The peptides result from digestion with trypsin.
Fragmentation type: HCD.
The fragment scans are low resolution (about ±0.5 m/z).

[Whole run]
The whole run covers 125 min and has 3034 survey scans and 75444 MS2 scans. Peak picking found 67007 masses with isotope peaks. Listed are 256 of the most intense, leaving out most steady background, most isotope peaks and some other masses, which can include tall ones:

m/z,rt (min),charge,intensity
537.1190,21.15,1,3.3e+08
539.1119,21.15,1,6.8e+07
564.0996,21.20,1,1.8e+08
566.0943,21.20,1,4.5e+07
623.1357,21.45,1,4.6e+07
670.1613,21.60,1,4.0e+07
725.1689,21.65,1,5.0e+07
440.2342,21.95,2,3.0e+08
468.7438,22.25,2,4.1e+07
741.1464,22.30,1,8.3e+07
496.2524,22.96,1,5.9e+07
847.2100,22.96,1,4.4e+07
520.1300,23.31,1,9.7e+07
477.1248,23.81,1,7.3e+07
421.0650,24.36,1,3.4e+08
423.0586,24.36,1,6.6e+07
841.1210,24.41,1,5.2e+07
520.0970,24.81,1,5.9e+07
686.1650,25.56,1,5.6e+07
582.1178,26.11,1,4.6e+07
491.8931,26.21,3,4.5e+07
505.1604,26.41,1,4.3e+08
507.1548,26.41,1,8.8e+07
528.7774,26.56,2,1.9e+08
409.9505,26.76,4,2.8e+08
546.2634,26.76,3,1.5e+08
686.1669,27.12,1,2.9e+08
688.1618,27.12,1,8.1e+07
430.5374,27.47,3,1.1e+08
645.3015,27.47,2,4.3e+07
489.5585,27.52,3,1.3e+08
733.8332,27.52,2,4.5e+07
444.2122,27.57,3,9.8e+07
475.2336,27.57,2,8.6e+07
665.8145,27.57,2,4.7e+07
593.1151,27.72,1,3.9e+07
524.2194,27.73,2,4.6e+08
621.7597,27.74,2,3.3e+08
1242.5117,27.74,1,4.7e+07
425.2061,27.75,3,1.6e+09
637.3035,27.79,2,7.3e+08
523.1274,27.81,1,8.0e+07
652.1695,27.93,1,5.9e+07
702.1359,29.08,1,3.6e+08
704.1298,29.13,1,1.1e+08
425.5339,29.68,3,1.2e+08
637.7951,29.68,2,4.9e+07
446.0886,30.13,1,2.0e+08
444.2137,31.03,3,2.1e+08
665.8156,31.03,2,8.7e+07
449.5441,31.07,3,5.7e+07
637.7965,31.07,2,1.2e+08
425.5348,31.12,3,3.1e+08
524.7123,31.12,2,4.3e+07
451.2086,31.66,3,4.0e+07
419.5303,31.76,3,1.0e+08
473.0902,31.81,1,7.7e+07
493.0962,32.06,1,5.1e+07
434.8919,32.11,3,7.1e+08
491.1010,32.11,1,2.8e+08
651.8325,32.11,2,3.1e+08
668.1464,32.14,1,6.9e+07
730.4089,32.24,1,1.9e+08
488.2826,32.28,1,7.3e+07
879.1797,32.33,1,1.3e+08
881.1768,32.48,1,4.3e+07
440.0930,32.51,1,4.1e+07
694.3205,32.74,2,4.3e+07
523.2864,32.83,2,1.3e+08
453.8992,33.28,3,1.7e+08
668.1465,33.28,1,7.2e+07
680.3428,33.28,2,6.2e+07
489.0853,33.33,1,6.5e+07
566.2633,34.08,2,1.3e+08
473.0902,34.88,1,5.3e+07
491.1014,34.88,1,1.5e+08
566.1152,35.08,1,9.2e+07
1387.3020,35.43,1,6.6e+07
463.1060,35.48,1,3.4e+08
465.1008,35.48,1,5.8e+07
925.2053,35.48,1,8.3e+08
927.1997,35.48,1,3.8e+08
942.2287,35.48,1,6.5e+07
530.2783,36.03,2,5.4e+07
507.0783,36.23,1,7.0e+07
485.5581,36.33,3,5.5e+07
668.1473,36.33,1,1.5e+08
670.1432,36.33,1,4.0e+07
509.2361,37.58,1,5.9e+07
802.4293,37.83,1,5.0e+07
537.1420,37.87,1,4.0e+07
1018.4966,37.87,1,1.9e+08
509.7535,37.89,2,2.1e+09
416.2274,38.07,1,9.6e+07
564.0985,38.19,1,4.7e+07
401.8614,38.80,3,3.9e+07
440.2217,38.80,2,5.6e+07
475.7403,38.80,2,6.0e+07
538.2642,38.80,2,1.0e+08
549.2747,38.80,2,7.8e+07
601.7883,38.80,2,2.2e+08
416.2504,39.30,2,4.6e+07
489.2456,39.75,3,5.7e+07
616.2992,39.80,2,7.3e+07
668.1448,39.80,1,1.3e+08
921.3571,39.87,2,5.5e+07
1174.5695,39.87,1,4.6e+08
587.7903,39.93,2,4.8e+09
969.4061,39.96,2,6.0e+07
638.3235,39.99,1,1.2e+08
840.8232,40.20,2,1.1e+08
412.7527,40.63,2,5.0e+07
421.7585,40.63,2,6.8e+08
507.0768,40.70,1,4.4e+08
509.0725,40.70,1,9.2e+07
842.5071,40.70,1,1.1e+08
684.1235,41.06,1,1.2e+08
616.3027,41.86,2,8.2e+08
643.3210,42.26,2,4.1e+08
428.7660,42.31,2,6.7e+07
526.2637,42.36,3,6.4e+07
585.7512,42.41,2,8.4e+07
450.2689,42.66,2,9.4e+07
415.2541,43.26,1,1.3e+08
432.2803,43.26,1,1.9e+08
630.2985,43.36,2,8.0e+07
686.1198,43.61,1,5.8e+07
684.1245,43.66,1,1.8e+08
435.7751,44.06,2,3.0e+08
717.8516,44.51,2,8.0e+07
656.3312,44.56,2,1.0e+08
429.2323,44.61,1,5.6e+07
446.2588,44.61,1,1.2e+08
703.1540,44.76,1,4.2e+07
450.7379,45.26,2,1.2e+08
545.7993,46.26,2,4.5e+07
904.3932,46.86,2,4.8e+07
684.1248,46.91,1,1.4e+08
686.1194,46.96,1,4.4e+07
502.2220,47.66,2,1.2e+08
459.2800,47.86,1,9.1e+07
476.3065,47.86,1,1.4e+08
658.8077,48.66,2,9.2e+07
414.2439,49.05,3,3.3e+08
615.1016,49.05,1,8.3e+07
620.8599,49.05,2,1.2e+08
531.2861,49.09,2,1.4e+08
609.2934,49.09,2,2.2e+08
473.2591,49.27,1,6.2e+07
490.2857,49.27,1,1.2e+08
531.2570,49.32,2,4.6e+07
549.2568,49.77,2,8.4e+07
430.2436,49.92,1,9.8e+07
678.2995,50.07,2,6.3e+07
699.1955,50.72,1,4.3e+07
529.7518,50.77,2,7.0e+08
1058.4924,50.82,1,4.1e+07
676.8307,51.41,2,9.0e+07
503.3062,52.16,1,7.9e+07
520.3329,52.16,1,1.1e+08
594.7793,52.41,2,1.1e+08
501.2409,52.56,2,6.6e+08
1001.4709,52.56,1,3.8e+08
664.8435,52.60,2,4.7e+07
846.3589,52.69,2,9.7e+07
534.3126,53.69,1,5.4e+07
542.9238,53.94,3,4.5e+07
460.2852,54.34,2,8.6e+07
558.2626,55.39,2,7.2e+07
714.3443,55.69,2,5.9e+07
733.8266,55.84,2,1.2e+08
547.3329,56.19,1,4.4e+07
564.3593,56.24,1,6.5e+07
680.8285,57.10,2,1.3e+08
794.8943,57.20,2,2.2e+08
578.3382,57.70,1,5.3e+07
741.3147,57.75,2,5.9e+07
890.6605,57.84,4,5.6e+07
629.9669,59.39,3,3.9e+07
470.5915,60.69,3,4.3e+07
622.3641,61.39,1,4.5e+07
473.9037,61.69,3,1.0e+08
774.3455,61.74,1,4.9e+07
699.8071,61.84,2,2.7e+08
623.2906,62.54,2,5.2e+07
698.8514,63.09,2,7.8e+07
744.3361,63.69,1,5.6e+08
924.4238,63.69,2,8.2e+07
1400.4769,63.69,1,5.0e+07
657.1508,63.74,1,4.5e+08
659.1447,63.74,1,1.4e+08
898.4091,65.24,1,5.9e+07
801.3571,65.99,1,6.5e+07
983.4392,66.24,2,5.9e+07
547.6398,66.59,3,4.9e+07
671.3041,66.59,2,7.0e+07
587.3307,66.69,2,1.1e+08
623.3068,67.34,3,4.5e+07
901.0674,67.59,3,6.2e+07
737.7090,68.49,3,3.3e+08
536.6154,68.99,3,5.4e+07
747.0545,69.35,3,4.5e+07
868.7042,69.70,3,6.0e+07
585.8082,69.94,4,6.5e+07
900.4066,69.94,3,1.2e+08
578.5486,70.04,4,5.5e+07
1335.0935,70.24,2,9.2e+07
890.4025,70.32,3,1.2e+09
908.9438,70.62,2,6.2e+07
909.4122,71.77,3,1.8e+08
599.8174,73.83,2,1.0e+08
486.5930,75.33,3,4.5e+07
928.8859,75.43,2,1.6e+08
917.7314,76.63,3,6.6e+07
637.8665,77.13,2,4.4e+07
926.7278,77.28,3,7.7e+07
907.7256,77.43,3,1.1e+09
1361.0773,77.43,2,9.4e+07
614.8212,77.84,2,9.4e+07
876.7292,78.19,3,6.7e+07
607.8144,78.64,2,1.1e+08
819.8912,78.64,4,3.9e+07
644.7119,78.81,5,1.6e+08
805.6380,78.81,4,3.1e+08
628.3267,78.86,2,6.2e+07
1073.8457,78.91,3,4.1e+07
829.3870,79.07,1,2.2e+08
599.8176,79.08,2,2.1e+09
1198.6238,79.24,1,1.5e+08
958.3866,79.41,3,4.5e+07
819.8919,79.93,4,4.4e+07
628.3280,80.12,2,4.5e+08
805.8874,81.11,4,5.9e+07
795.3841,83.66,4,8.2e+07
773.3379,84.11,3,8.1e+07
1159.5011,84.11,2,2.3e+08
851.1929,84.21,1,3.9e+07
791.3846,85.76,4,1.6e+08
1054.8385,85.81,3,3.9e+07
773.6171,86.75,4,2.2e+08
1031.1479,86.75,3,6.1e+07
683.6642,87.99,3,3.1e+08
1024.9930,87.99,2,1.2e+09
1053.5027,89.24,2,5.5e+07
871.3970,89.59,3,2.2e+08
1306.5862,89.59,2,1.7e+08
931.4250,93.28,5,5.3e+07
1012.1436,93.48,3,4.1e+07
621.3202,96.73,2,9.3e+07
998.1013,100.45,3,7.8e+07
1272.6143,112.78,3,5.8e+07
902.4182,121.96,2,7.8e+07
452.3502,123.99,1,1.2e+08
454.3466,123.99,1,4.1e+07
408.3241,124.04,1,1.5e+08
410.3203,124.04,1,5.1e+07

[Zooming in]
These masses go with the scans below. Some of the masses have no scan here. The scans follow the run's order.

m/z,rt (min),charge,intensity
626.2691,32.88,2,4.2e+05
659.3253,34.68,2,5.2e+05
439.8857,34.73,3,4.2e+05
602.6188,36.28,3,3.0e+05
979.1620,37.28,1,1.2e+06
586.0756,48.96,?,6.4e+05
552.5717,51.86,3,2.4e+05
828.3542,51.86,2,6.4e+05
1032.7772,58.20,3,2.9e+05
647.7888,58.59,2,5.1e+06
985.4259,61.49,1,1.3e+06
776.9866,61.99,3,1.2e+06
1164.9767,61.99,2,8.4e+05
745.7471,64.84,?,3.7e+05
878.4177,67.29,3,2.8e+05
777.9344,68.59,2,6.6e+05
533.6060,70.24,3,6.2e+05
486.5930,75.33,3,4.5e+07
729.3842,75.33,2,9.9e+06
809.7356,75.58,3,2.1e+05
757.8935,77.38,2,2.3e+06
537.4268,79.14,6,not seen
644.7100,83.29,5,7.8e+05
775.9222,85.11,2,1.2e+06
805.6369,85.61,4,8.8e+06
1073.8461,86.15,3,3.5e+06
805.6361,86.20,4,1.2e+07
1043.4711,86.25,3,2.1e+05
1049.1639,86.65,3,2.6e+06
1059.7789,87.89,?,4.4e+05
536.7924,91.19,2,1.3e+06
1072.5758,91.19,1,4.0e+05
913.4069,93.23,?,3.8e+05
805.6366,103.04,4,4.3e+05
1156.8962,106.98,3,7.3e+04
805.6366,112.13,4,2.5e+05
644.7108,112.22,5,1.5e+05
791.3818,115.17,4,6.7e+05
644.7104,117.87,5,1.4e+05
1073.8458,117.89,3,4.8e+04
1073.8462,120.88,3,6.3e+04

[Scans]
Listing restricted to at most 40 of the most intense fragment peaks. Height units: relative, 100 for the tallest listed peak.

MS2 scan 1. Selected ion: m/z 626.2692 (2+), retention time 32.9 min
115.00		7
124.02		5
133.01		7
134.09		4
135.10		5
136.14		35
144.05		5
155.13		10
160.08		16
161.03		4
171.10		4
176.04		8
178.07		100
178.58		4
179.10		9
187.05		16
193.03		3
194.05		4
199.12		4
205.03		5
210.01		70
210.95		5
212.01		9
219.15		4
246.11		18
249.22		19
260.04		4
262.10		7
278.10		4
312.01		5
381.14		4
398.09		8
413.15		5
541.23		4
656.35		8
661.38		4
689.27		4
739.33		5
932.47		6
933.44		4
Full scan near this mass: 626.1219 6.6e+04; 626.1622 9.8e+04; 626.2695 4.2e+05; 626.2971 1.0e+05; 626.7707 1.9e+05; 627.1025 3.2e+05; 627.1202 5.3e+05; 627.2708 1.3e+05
Interpreted peaks:
y2 219.15
a2 249.22
b5 689.27
b7 932.47
b7 iso1 933.44
ID: YIC(+57.02)DHQDTLS
Assignment confidence: uncertain
Alternatives: none found

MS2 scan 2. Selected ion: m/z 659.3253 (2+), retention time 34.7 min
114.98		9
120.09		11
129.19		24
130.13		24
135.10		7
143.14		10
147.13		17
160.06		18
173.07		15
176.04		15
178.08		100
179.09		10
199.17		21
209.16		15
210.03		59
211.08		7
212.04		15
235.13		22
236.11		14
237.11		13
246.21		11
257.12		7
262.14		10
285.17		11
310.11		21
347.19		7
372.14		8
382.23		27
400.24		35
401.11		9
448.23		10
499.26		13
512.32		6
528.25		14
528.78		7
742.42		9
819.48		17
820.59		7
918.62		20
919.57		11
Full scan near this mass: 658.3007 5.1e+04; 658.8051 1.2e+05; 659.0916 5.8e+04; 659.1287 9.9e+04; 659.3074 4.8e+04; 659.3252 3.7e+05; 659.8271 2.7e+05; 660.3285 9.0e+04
Interpreted peaks:
F immonium 120.09
y1-H2O 129.19
y1 147.13
a2 235.13
y2 246.21
y3 347.19
a3 372.14
b3-H2O 382.23
b3 400.24
b3 iso1 401.11
y4 448.23
b4 499.26
y9^2 528.78
b6 742.42
y7 819.48
y7 iso1 820.59
y8 918.62
y8 iso1 919.57
ID: DFHVNEQTTVK
Assignment confidence: secure
Alternatives: none found

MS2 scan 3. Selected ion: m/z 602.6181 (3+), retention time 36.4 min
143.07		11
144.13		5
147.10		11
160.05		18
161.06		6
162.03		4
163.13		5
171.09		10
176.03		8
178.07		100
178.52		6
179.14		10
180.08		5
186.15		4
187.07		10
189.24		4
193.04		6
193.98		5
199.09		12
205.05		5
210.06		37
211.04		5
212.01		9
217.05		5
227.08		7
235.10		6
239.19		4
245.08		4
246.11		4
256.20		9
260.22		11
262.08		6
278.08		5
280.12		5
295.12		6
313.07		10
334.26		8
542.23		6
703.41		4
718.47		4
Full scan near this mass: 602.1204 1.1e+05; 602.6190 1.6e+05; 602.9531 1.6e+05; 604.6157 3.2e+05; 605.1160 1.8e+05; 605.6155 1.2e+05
Interpreted peaks:
y1 147.10
y3^2 187.07
b2-H2O 199.09
b2 217.05
y2 260.22
b3-H2O 313.07
y6 718.47
ID: ESNAGEEDGKAESEILK
Assignment confidence: probable
Alternatives: none found

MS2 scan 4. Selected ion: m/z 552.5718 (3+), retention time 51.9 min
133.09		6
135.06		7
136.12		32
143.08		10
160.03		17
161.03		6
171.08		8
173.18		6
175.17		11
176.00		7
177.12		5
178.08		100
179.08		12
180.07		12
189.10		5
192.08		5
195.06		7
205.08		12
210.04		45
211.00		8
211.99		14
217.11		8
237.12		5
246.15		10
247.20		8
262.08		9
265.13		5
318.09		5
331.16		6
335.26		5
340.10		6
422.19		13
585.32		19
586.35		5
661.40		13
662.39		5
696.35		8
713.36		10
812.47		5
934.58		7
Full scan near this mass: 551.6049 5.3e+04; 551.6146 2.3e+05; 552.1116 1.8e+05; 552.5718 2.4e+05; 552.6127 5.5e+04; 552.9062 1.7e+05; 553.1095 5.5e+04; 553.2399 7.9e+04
Interpreted peaks:
Y immonium 136.12
y1 175.17
a2 189.10
b2 217.11
y2-NH3 318.09
y2 335.26
y3 422.19
y4 585.32
y4 iso1 586.35
b11^2 661.40
y5-NH3 696.35
y5 713.36
y6 812.47
ID: TDYETYAVQYSC(+57.02)R
Assignment confidence: secure
Alternatives: none found

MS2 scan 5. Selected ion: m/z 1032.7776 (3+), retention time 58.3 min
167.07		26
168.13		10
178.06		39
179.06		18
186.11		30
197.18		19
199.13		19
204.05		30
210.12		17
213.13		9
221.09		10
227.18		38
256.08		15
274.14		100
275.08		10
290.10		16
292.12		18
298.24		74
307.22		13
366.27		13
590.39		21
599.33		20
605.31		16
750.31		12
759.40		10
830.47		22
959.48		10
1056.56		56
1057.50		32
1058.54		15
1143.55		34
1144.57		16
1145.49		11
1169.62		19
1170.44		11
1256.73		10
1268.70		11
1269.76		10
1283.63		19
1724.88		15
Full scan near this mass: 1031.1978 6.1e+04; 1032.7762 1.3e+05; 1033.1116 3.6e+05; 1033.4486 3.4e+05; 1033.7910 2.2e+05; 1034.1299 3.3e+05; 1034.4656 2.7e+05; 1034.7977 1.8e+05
Interpreted peaks:
b2 186.11
y2 307.22
b5 590.39
y4 599.33
y5 759.40
y6 830.47
y7 959.48
y8 1056.56
y8 iso1 1057.50
y9 1143.55
y9 iso1 1144.57
b10 or b21^2 1169.62
y10 1256.73
b11 1268.70
b11 iso1 1269.76
ID: KGQYLSM(+15.99)DTEVEEENALSPEAC(+57.02)YEC(+57.02)K
Assignment confidence: probable
Alternatives: none found

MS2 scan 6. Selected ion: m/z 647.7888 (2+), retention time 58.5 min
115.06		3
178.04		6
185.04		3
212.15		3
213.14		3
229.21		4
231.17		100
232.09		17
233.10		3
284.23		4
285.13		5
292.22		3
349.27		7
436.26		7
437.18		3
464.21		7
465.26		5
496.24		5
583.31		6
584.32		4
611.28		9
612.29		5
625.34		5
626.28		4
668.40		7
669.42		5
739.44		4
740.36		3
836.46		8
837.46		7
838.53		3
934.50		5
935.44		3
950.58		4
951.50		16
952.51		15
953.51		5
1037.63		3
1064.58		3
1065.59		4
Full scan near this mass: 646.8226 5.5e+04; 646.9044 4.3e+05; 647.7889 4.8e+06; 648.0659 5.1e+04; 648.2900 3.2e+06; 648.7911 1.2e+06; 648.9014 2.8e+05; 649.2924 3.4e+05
Interpreted peaks:
y2 231.17
a4 436.26
b4 464.21
a5 583.31
b5 611.28
b5 iso1 612.29
b6 668.40
b8 836.46
b9-NH3 934.50
b9-NH3 iso1 935.44
y9-H2O 950.58
b9 951.50
y10-NH3 1065.59
ID: DPNHFGPADLPD
Assignment confidence: secure
Alternatives: none found

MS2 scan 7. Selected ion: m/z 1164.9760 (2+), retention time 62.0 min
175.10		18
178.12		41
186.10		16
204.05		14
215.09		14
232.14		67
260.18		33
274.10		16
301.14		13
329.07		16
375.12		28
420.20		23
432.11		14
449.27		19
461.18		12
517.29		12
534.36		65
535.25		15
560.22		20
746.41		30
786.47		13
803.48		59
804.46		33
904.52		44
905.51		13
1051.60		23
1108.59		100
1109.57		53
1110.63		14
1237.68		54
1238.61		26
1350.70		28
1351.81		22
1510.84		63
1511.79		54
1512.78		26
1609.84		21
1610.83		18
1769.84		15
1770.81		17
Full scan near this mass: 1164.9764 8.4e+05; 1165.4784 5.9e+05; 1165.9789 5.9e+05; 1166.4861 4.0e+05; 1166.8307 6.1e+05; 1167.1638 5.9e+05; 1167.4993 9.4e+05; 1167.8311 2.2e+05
Interpreted peaks:
y1 175.10
a2 232.14
b2 260.18
b3 375.12
b4 432.11
y4-NH3 517.29
y4 534.36
y4 iso1 535.25
b5 560.22
y6 746.41
y7-NH3 786.47
y7 803.48
y7 iso1 804.46
y8 904.52
y8 iso1 905.51
y9 1051.60
y10 1108.59
y10 iso1 1109.57
y11 1237.68
y11 iso1 1238.61
y12 1350.70
y12 iso1 1351.81
y13 1510.84
y13 iso1 1511.79
y14 1609.84
y14 iso1 1610.83
y15 1769.84
y15 iso1 1770.81
ID: C(+57.02)VDGQC(+57.02)VC(+57.02)LEGFTGPDC(+57.02)AQR
Assignment confidence: secure
Alternatives: none found

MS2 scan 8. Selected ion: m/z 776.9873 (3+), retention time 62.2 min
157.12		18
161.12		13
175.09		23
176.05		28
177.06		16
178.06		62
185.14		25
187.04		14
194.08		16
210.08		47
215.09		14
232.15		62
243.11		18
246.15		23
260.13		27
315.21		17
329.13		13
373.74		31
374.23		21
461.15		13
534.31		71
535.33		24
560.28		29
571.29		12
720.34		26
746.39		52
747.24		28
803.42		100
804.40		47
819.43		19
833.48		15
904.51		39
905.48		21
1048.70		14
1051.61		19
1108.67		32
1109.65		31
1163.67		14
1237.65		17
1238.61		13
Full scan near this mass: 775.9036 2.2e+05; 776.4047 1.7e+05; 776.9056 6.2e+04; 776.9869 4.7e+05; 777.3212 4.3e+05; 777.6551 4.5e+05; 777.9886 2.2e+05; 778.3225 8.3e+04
Same neutral mass as scan 7, in a different charge state and at about the same time. The peaks in common include that scan's y1, y4, y6, y7, y8, y9, y10 and y11.
Interpreted peaks:
y1-H2O 157.12
y1 175.09
a2 232.15
b2 260.13
y6^2 373.74
y3 374.23
y4 534.31
y4 iso1 535.33
b5 560.28
b6 720.34
y6 746.39
y6 iso1 747.24
y7 803.42
y7 iso1 804.40
b7 819.43
y8 904.51
y8 iso1 905.48
y9 1051.61
y10 1108.67
y11 1237.65
y11 iso1 1238.61
ID: C(+57.02)VDGQC(+57.02)VC(+57.02)LEGFTGPDC(+57.02)AQR
Assignment confidence: secure
Alternatives: none found

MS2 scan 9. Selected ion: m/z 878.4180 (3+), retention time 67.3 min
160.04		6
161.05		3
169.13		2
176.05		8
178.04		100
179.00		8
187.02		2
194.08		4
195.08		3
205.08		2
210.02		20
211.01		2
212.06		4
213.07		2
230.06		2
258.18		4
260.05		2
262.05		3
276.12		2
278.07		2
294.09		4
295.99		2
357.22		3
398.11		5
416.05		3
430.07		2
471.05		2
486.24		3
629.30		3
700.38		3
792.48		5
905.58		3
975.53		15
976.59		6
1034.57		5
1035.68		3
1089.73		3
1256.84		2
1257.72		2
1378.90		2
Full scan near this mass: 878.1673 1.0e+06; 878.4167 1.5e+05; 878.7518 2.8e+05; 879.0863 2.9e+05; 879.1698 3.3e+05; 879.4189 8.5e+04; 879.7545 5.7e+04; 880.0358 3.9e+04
Interpreted peaks:
y2 276.12
b5 629.30
y6-H2O 700.38
b6 792.48
b7 905.58
y8 975.53
y8 iso1 976.59
b8 1034.57
b8 iso1 1035.68
y11 1256.84
y11 iso1 1257.72
ID: EREVDYLETQNPALPC(+57.02)VEVDEK
Assignment confidence: probable
Alternatives: none found

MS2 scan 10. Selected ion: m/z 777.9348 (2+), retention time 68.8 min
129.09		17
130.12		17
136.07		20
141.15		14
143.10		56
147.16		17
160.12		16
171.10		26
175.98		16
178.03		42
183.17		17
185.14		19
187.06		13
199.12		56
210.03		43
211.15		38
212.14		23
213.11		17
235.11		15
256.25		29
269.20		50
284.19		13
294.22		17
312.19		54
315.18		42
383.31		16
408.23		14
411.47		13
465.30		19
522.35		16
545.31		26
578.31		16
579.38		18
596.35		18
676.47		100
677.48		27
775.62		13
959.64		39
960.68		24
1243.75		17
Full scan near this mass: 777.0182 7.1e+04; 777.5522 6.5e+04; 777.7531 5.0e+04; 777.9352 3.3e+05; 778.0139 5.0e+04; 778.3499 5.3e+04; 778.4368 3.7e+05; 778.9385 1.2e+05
Interpreted peaks:
a2 171.10
b2 199.12
y2 269.20
a3 284.19
b3-H2O 294.22
b3 312.19
a4 383.31
b4 411.47
y4 465.30
y5 522.35
b6-H2O 578.31
y6 or b6-NH3 579.38
b6 596.35
y7 676.47
y7 iso1 677.48
y8 775.62
y10 959.64
y10 iso1 960.68
y13 1243.75
ID: TPIVGQPSVPGGPVHL
Assignment confidence: secure
Alternatives: none found

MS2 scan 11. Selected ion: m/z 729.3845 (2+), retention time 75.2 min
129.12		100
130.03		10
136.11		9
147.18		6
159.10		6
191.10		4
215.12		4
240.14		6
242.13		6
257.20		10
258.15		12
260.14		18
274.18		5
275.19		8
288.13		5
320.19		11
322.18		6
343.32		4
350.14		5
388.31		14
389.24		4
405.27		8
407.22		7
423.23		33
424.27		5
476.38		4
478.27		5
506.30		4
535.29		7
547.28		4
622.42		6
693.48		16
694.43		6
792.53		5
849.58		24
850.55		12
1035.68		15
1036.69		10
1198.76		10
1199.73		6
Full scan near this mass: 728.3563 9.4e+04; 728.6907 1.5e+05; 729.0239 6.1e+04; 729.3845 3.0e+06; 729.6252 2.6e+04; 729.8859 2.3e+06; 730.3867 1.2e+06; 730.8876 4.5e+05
Interpreted peaks:
y1-H2O 129.12
Y immonium 136.11
y1 147.18
W immonium 159.10
b2-H2O 242.13
y2-H2O 257.20
y2-NH3 258.15
b2 260.14
y2 275.19
y3 388.31
y3 iso1 389.24
b3-H2O 405.27
b3 423.23
b3 iso1 424.27
y4 535.29
y5 622.42
y6 693.48
y6 iso1 694.43
y7 792.53
y8 849.58
y8 iso1 850.55
y9 1035.68
y9 iso1 1036.69
y10 1198.76
y10 iso1 1199.73
ID: MKYWGVASFLQK
Assignment confidence: secure
Alternatives: none found

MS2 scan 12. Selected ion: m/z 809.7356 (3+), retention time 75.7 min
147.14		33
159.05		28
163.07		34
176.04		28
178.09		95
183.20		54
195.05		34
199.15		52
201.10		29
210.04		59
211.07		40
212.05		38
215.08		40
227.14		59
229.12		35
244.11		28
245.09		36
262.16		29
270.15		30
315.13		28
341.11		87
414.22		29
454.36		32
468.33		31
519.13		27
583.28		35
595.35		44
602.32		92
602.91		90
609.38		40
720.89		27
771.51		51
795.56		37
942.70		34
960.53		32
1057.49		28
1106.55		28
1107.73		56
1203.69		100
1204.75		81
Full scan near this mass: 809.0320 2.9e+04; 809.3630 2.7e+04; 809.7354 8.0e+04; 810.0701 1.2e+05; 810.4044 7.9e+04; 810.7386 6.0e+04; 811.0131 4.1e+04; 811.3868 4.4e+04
Interpreted peaks:
y1 147.14
b4^2 or y2-H2O 244.11
y2 262.16
b4-H2O 468.33
y11^2 602.32
y5 609.38
b7 771.51
y7 795.56
y10 1106.55
y11 1203.69
y11 iso1 1204.75
ID: EIDKDAVPENLPPLTADFAEDK
Assignment confidence: probable
Alternatives: none found

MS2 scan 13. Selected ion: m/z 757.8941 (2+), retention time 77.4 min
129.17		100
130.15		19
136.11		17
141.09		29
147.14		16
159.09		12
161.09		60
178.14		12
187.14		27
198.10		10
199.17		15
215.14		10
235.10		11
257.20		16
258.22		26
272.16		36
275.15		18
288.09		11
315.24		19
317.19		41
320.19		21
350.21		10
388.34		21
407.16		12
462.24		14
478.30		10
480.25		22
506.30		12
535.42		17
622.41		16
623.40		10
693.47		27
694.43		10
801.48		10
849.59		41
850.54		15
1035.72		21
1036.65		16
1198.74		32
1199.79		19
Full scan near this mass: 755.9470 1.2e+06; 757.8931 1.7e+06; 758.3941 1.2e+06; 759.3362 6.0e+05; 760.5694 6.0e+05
Interpreted peaks:
y1-H2O 129.17
Y immonium 136.11
y1 147.14
W immonium 159.09
a1 161.09
y2-H2O 257.20
y2-NH3 258.22
y2 275.15
b2 317.19
y3 388.34
b3-H2O 462.24
b3 480.25
y4 535.42
y5 622.41
y6 693.47
y6 iso1 694.43
y8 849.59
y8 iso1 850.54
y9 1035.72
y9 iso1 1036.65
y10 1198.74
y10 iso1 1199.79
ID: (+57.02)-MKYWGVASFLQK
Assignment confidence: uncertain
Alternatives: M(+57.02)KYWGVASFLQK, outside chance; MK(+57.02)YWGVASFLQK, outside chance
The fragments leave the site open.

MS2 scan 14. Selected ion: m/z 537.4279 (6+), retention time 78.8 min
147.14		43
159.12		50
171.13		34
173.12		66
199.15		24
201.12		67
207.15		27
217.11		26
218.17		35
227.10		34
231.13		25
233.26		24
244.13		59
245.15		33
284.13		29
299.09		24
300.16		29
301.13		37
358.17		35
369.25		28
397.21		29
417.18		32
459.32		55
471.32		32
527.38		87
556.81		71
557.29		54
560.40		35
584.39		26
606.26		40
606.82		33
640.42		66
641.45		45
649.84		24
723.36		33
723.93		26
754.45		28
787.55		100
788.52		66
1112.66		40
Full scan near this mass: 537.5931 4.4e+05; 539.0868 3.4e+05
Interpreted peaks: none
ID: unassigned

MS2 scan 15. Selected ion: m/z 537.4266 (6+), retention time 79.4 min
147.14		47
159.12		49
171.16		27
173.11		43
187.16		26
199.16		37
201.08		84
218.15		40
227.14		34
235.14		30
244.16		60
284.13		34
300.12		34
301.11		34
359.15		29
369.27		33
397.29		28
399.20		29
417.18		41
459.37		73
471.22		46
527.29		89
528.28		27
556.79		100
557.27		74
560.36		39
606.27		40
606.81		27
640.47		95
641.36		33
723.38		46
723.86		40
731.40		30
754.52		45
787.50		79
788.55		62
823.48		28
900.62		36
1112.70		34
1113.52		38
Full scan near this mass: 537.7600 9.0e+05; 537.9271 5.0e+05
Interpreted peaks: none
ID: unknown

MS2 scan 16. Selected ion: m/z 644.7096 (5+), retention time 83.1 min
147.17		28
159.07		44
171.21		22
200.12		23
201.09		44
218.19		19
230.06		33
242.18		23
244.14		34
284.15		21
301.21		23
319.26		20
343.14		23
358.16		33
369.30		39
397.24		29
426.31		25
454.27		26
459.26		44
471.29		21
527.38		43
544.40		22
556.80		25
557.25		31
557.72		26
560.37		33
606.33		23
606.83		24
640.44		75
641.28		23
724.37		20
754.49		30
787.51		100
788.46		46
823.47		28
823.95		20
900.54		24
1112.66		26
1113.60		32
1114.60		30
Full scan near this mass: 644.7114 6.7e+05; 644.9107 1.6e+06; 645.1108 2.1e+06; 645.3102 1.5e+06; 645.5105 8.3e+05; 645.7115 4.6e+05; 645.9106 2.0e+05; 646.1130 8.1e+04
Interpreted peaks: none
ID: none found

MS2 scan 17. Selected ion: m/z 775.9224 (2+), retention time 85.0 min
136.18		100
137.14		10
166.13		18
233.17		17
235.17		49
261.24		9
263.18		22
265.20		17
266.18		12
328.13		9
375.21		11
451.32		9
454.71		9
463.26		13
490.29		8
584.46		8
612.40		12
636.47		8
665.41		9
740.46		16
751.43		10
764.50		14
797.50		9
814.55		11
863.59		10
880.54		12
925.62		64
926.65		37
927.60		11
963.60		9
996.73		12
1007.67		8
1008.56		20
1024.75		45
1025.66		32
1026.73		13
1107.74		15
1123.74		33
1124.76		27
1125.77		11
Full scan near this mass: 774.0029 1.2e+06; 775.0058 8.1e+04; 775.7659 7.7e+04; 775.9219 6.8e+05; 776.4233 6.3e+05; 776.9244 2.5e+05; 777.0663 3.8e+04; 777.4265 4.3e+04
Interpreted peaks:
Y immonium 136.18
y1 166.13
a2 233.17
b2 261.24
y2 265.20
b8^2 463.26
a5 584.46
b5 612.40
b6 740.46
b7 797.50
b8 925.62
b8 iso1 926.65
b9-NH3 1007.67
b9 1024.75
b9 iso1 1025.66
b10 1123.74
b10 iso1 1124.76
ID: FLTIHQGQVVYVF
Assignment confidence: secure
Alternatives: none found

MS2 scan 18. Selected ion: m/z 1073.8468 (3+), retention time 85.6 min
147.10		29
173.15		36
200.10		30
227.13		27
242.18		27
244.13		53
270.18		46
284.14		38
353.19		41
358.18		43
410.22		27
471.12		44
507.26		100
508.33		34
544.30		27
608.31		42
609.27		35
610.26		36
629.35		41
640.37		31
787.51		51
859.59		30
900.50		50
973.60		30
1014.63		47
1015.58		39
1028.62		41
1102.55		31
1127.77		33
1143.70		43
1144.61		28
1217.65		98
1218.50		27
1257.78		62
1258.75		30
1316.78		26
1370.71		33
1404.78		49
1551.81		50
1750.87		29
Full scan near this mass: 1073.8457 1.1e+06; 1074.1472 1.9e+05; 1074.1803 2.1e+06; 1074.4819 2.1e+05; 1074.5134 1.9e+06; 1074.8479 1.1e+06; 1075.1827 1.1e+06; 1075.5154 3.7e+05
Interpreted peaks:
y1 147.10
y2-H2O 200.10
b2-NH3 227.13
b2 244.13
y6 608.31
b11^2 629.35
b6 640.37
b7 787.51
y8 859.59
b8 900.50
y9 973.60
b9 1028.62
y10 1102.55
b10 1143.70
b10 iso1 1144.61
y11 1217.65
y11 iso1 1218.50
b11 1257.78
b11 iso1 1258.75
y12 1316.78
b12 1370.71
y16 1750.87
ID: KDPEGLFLQDNIVAEFSVDENGH(+57.02)MSATAK
Assignment confidence: favoured
Alternatives: none found

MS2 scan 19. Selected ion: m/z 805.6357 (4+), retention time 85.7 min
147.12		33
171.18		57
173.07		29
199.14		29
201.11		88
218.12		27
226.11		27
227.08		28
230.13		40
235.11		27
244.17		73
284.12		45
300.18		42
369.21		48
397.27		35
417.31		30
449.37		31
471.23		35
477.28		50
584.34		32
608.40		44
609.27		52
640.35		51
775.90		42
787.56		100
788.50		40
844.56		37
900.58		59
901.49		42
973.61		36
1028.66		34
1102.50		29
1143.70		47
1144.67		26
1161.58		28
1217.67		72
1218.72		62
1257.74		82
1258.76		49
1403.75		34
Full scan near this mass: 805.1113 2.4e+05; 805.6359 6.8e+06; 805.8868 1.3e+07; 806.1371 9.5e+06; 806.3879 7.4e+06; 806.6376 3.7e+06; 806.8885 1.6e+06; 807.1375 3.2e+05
Interpreted peaks:
y1 147.12
b3^2 171.18
y2 218.12
b2-H2O 226.11
b2-NH3 or b4-H2O^2 227.08
b2 244.17
y5 477.28
y6 608.40
b6 640.35
y14^2 775.90
b7 787.56
b7 iso1 788.50
b8 900.58
b8 iso1 901.49
y9 973.61
b9 1028.66
y10 1102.50
b10 1143.70
b10 iso1 1144.67
y11 1217.67
y11 iso1 1218.72
b11 1257.74
b11 iso1 1258.76
y13 1403.75
ID: KDPEGLFLQDNIVAEFSVDENGH(+57.02)MSATAK
Assignment confidence: favoured
Alternatives: KDPEGLFLQDNIVAEFSVDE(+57.02)NGHMSATAK, outside chance
The fragments leave the site open.

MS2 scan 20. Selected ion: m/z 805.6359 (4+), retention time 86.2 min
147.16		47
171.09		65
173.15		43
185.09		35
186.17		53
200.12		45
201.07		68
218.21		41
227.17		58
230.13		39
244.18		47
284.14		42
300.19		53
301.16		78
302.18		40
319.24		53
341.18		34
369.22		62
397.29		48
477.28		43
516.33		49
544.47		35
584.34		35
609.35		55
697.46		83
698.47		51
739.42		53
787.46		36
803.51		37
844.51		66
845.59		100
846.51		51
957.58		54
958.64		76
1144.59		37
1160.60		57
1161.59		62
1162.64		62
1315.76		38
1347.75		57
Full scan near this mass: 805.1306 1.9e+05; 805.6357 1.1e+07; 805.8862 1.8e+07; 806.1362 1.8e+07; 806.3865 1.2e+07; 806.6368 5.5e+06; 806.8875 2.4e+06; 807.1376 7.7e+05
Interpreted peaks:
y1 147.16
b1 186.17
y2 218.21
b2 301.16
y3 319.24
y5 477.28
b5 584.34
b6 697.46
b7 844.51
b8 957.58
y11 1160.60
ID: (+57.02)-KDPEGLFLQDNIVAEFSVDENGHMSATAK
Assignment confidence: outside chance
Alternatives: none found

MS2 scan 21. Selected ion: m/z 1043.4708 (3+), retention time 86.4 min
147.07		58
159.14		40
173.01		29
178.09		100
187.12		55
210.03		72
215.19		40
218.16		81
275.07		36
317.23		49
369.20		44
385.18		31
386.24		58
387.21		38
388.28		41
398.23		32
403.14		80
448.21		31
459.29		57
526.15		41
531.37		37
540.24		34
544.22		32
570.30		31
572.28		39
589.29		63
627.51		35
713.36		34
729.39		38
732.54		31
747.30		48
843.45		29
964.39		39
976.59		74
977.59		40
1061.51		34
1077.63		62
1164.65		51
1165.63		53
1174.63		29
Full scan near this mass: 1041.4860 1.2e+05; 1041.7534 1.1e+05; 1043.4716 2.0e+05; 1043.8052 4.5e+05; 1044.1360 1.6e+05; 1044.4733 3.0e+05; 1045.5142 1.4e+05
Interpreted peaks:
y1 147.07
W immonium 159.14
y2 218.16
b2 275.07
y3 317.23
b3-H2O 385.18
y4 388.28
b3 403.14
y5 459.29
y6 572.28
b4 589.29
y7 732.54
b6 747.30
b7-NH3 843.45
y9 976.59
y9 iso1 977.59
b10 1061.51
y10 1077.63
y11 1164.65
b11 1174.63
ID: C(+57.02)NQWSALSGGILTC(+57.02)TGEESTEDC(+57.02)IAAVAK
Assignment confidence: secure
Alternatives: none found

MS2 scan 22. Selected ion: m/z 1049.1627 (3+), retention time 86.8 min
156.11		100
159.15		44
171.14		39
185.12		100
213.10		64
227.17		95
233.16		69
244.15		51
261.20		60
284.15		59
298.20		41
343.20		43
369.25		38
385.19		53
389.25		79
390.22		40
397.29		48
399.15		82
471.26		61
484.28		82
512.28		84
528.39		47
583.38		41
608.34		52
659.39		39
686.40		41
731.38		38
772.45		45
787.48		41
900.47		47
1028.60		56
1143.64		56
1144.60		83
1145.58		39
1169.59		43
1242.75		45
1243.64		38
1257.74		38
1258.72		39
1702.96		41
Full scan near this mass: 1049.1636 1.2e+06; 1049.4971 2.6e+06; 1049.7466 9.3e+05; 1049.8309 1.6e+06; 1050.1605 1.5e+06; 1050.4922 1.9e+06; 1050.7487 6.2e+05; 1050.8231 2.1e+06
Interpreted peaks:
b3^2 171.14
b2 244.15
y6 608.34
b7 787.48
b8 900.47
y10 or b9 1028.60
y11 or b10 1143.64
y12 1242.75
y12 iso1 1243.64
b11 1257.74
ID: KDPEGLFLQDNIVAEFSVDEN(-17.03)GHMSATAK
Assignment confidence: outside chance
Alternatives: KDPEGLFLQDN(-17.03)IVAEFSVDENGHMSATAK, outside chance
The fragments leave the site open.

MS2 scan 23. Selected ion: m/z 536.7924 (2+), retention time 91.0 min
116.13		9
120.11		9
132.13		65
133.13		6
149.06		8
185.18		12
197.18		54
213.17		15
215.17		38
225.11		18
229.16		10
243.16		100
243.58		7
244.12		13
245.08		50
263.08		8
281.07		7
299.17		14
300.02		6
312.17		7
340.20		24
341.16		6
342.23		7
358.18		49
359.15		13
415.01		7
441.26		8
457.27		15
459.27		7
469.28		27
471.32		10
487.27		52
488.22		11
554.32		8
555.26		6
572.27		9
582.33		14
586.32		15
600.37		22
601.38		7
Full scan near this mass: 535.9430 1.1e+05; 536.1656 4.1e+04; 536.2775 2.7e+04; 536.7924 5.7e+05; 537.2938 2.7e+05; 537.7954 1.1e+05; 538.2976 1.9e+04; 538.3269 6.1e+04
Interpreted peaks:
y1 132.13
a2 215.17
b2-H2O 225.11
b2 243.16
b3-H2O 340.20
b3 358.18
b3 iso1 359.15
a4 459.27
b4-H2O 469.28
b4 487.27
b4 iso1 488.22
a5 572.27
b5-H2O 582.33
y5 586.32
b5 600.37
b5 iso1 601.38
ID: EIDEIVIEL
Assignment confidence: secure
Alternatives: none found

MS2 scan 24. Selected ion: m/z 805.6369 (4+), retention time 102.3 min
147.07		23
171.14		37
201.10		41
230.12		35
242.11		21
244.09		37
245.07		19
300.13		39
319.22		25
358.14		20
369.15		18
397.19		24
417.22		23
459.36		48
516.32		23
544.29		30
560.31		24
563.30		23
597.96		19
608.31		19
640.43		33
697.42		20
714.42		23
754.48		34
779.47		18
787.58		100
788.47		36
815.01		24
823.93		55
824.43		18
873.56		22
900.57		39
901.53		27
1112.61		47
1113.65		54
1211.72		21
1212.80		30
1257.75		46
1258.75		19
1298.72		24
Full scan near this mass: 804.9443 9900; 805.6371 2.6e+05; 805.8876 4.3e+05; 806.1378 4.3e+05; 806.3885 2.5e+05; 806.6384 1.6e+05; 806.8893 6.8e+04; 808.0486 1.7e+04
Interpreted peaks: none
ID: no peptide assigned

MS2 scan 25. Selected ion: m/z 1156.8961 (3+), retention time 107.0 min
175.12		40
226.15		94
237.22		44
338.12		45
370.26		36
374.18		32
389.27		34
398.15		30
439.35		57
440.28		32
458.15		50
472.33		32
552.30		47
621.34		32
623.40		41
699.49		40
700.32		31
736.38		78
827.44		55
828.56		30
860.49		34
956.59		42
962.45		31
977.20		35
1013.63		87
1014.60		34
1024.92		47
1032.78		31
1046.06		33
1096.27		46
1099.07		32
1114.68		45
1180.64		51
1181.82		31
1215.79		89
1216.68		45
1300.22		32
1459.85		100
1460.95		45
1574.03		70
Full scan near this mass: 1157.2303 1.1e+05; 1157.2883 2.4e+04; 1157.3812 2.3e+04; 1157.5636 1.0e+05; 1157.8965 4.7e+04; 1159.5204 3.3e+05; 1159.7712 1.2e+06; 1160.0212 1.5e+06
Interpreted peaks:
y1 175.12
y2 338.12
y3 439.35
y4 552.30
b6 623.40
y5 699.49
b7 736.38
y6 827.44
y6 iso1 828.56
y14^2 860.49
y7 956.59
b9 962.45
y8 1013.63
y8 iso1 1014.60
y9 1114.68
b11 or y21^2 1180.64
y10 1215.79
y10 iso1 1216.68
y12 1459.85
y12 iso1 1460.95
ID: SPGAYFLPEFALSPQGSFLEDTTGEQFLTYR
Assignment confidence: secure
Alternatives: none found

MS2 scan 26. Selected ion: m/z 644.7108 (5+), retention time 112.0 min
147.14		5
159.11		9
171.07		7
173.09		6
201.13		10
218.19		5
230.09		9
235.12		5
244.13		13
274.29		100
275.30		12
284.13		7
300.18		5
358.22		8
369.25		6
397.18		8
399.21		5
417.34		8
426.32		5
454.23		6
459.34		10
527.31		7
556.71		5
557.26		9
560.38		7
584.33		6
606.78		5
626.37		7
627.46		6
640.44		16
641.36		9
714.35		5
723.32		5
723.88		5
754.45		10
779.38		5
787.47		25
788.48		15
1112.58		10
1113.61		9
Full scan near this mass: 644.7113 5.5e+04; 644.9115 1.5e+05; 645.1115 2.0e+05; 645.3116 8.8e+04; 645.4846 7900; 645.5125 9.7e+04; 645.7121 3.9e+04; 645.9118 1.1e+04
Interpreted peaks: none
ID: unidentified

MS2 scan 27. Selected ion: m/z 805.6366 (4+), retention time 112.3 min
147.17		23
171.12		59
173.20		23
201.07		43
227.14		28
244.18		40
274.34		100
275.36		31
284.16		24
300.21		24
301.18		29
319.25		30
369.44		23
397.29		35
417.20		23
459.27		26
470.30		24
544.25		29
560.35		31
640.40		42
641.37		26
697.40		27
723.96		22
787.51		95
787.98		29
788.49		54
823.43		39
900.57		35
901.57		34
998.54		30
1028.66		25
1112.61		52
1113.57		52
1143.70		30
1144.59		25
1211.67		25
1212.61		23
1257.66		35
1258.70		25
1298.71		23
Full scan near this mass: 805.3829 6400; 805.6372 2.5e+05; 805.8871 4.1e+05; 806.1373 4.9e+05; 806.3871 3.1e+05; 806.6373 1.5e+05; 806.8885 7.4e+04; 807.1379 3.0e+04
Interpreted peaks:
y1 147.17
b3^2 171.12
b2-NH3 227.14
b2 244.18
y3-H2O 301.18
y3 319.25
y5-H2O 459.27
b4 470.30
b6 640.40
b7 787.51
b8 900.57
b9 1028.66
b10 1143.70
b10 iso1 1144.59
b11 1257.66
b11 iso1 1258.70
ID: KDPEGLFLQDNIVAEFSVDENGH(+57.02)MSATAK
Assignment confidence: outside chance
Alternatives: KDPEGLFLQDNIVAEFSVDENGHM(+57.02)SATAK, outside chance
The fragments leave the site open.

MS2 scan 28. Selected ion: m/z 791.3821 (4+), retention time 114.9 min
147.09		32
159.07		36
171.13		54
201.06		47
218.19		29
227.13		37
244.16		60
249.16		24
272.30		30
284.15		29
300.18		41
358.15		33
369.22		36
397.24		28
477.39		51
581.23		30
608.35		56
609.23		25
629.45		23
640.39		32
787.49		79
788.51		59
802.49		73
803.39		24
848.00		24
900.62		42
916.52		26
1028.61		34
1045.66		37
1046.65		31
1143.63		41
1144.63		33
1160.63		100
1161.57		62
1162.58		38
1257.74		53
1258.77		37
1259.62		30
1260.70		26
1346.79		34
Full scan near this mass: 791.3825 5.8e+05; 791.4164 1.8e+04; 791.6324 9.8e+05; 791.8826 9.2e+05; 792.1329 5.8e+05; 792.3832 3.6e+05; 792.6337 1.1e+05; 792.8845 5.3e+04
Interpreted peaks:
y1 147.09
b3^2 171.13
y2 218.19
b2 244.16
y5 477.39
y11^2 581.23
y6 608.35
y6 iso1 609.23
b11^2 629.45
b6 640.39
b7 787.49
y8 802.49
y8 iso1 803.39
b8 900.62
y9 916.52
b9 1028.61
y10 1045.66
y10 iso1 1046.65
b10 1143.63
b10 iso1 1144.63
y11 1160.63
y11 iso1 1161.57
b11 1257.74
b11 iso1 1258.77
y12 1259.62
y12 iso1 1260.70
y13 1346.79
ID: KDPEGLFLQDNIVAEFSVDENGHMSATAK
Assignment confidence: secure
Alternatives: none found

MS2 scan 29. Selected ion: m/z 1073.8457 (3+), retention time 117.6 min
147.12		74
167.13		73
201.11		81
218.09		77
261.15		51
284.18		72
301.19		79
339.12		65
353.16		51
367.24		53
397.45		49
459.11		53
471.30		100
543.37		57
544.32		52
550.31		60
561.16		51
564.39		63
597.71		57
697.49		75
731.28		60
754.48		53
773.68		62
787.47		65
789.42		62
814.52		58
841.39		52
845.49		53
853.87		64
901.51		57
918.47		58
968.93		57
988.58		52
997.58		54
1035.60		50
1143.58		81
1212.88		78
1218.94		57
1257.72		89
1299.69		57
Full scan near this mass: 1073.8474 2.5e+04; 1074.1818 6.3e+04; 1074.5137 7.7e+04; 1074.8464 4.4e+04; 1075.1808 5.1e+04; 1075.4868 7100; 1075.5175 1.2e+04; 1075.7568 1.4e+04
Interpreted peaks:
y1 147.12
y2 218.09
b7 787.47
b10 1143.58
b11 1257.72
ID: KDPEGLFLQDNIVAEFSVDENGH(+57.02)MSATAK
Assignment confidence: outside chance
Alternatives: (+57.02)-KDPEGLFLQDNIVAEFSVDENGHMSATAK, outside chance; KDPEGLFLQDNIVAEFSVDENGHM(+57.02)SATAK, outside chance
The fragments leave the site open.

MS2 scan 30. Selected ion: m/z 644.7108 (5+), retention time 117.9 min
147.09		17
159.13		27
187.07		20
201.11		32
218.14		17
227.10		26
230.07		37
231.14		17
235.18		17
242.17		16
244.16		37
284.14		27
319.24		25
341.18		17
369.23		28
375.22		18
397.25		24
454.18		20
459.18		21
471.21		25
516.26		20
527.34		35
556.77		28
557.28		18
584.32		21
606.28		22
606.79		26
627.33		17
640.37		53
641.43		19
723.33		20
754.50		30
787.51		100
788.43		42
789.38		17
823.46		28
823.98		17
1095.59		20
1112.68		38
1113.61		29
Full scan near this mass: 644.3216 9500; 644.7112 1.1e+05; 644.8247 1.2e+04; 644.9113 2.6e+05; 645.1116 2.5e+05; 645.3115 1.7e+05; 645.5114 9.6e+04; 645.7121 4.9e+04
Interpreted peaks:
y1 147.09
y2-NH3 201.11
y2 218.14
b2-NH3 227.10
b2 244.16
y3 319.24
b3 341.18
b5 527.34
y16^3 584.32
b6 640.37
b7 787.51
b7 iso1 788.43
ID: KDPEGLFLQDNIVAEFSVDENGH(+57.02)MSATAK
Assignment confidence: outside chance
Alternatives: KDPEGLFLQDNIVAEFSVDENGHM(+57.02)SATAK, outside chance
The fragments leave the site open.

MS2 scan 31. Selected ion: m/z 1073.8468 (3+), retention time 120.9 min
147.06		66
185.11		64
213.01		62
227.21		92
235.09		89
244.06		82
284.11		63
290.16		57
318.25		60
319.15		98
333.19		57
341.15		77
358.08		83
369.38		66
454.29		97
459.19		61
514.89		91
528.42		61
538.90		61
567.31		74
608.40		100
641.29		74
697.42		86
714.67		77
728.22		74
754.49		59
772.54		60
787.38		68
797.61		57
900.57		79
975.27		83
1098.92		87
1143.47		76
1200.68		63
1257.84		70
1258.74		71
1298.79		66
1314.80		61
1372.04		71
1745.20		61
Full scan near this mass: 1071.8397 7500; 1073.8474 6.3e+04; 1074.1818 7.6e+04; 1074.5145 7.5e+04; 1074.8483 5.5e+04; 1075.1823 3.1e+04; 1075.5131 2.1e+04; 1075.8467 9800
Interpreted peaks: none
ID: no peptide assigned

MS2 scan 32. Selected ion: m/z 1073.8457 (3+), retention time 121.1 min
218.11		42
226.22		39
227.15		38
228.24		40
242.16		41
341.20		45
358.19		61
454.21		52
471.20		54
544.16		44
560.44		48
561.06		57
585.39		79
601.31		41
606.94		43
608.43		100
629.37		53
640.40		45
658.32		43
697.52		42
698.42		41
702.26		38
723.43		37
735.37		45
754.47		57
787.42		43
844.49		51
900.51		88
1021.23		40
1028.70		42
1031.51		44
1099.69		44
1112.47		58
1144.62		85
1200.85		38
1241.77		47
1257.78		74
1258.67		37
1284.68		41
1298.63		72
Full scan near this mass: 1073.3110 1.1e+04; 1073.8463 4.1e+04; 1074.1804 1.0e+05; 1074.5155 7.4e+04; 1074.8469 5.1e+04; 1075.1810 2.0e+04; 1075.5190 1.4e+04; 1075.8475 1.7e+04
Interpreted peaks:
y2 218.11
b3 341.20
y6 608.43
b11^2 629.37
b6 640.40
b13^2 735.37
b7 787.42
b8 900.51
b9 1028.70
y28^3 1031.51
b11 1257.78
b11 iso1 1258.67
ID: KDPEGLFLQDNIVAEFSVDENGH(+57.02)MSATAK
Assignment confidence: outside chance
Alternatives: KDPEGLFLQDNIVAEFSVDE(+57.02)NGHMSATAK, outside chance
The fragments leave the site open.

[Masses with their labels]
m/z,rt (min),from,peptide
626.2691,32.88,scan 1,YIC(+57.02)DHQDTLS (only a guess)
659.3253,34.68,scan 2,DFHVNEQTTVK
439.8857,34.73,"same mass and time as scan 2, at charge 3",DFHVNEQTTVK
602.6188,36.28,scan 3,ESNAGEEDGKAESEILK
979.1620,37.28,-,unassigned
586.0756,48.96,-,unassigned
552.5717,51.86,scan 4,TDYETYAVQYSC(+57.02)R
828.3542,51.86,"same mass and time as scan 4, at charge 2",TDYETYAVQYSC(+57.02)R
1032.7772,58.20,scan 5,KGQYLSM(+15.99)DTEVEEENALSPEAC(+57.02)YEC(+57.02)K
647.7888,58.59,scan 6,DPNHFGPADLPD
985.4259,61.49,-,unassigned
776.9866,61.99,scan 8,C(+57.02)VDGQC(+57.02)VC(+57.02)LEGFTGPDC(+57.02)AQR
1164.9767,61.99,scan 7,C(+57.02)VDGQC(+57.02)VC(+57.02)LEGFTGPDC(+57.02)AQR
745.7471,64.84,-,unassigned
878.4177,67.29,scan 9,EREVDYLETQNPALPC(+57.02)VEVDEK
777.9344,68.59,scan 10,TPIVGQPSVPGGPVHL
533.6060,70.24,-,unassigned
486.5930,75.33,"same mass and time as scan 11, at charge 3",MKYWGVASFLQK
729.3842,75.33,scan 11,MKYWGVASFLQK
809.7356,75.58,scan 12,EIDKDAVPENLPPLTADFAEDK
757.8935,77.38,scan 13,(+57.02)-MKYWGVASFLQK (only a guess)
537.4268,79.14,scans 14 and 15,unassigned
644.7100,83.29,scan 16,unassigned
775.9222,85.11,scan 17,FLTIHQGQVVYVF
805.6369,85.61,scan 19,KDPEGLFLQDNIVAEFSVDENGH(+57.02)MSATAK (uncertain)
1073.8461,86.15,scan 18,KDPEGLFLQDNIVAEFSVDENGH(+57.02)MSATAK (uncertain)
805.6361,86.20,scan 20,(+57.02)-KDPEGLFLQDNIVAEFSVDENGHMSATAK (only a guess)
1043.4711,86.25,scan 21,C(+57.02)NQWSALSGGILTC(+57.02)TGEESTEDC(+57.02)IAAVAK
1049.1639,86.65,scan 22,KDPEGLFLQDNIVAEFSVDEN(-17.03)GHMSATAK (only a guess)
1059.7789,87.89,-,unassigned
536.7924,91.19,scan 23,EIDEIVIEL
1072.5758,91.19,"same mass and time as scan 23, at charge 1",EIDEIVIEL
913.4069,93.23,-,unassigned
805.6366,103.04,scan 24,unassigned
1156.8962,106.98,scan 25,SPGAYFLPEFALSPQGSFLEDTTGEQFLTYR
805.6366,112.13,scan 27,KDPEGLFLQDNIVAEFSVDENGH(+57.02)MSATAK (only a guess)
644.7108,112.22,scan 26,unassigned
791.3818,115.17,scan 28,KDPEGLFLQDNIVAEFSVDENGHMSATAK
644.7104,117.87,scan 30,KDPEGLFLQDNIVAEFSVDENGH(+57.02)MSATAK (only a guess)
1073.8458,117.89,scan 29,KDPEGLFLQDNIVAEFSVDENGH(+57.02)MSATAK (only a guess)
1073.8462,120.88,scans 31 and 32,KDPEGLFLQDNIVAEFSVDENGH(+57.02)MSATAK (only a guess)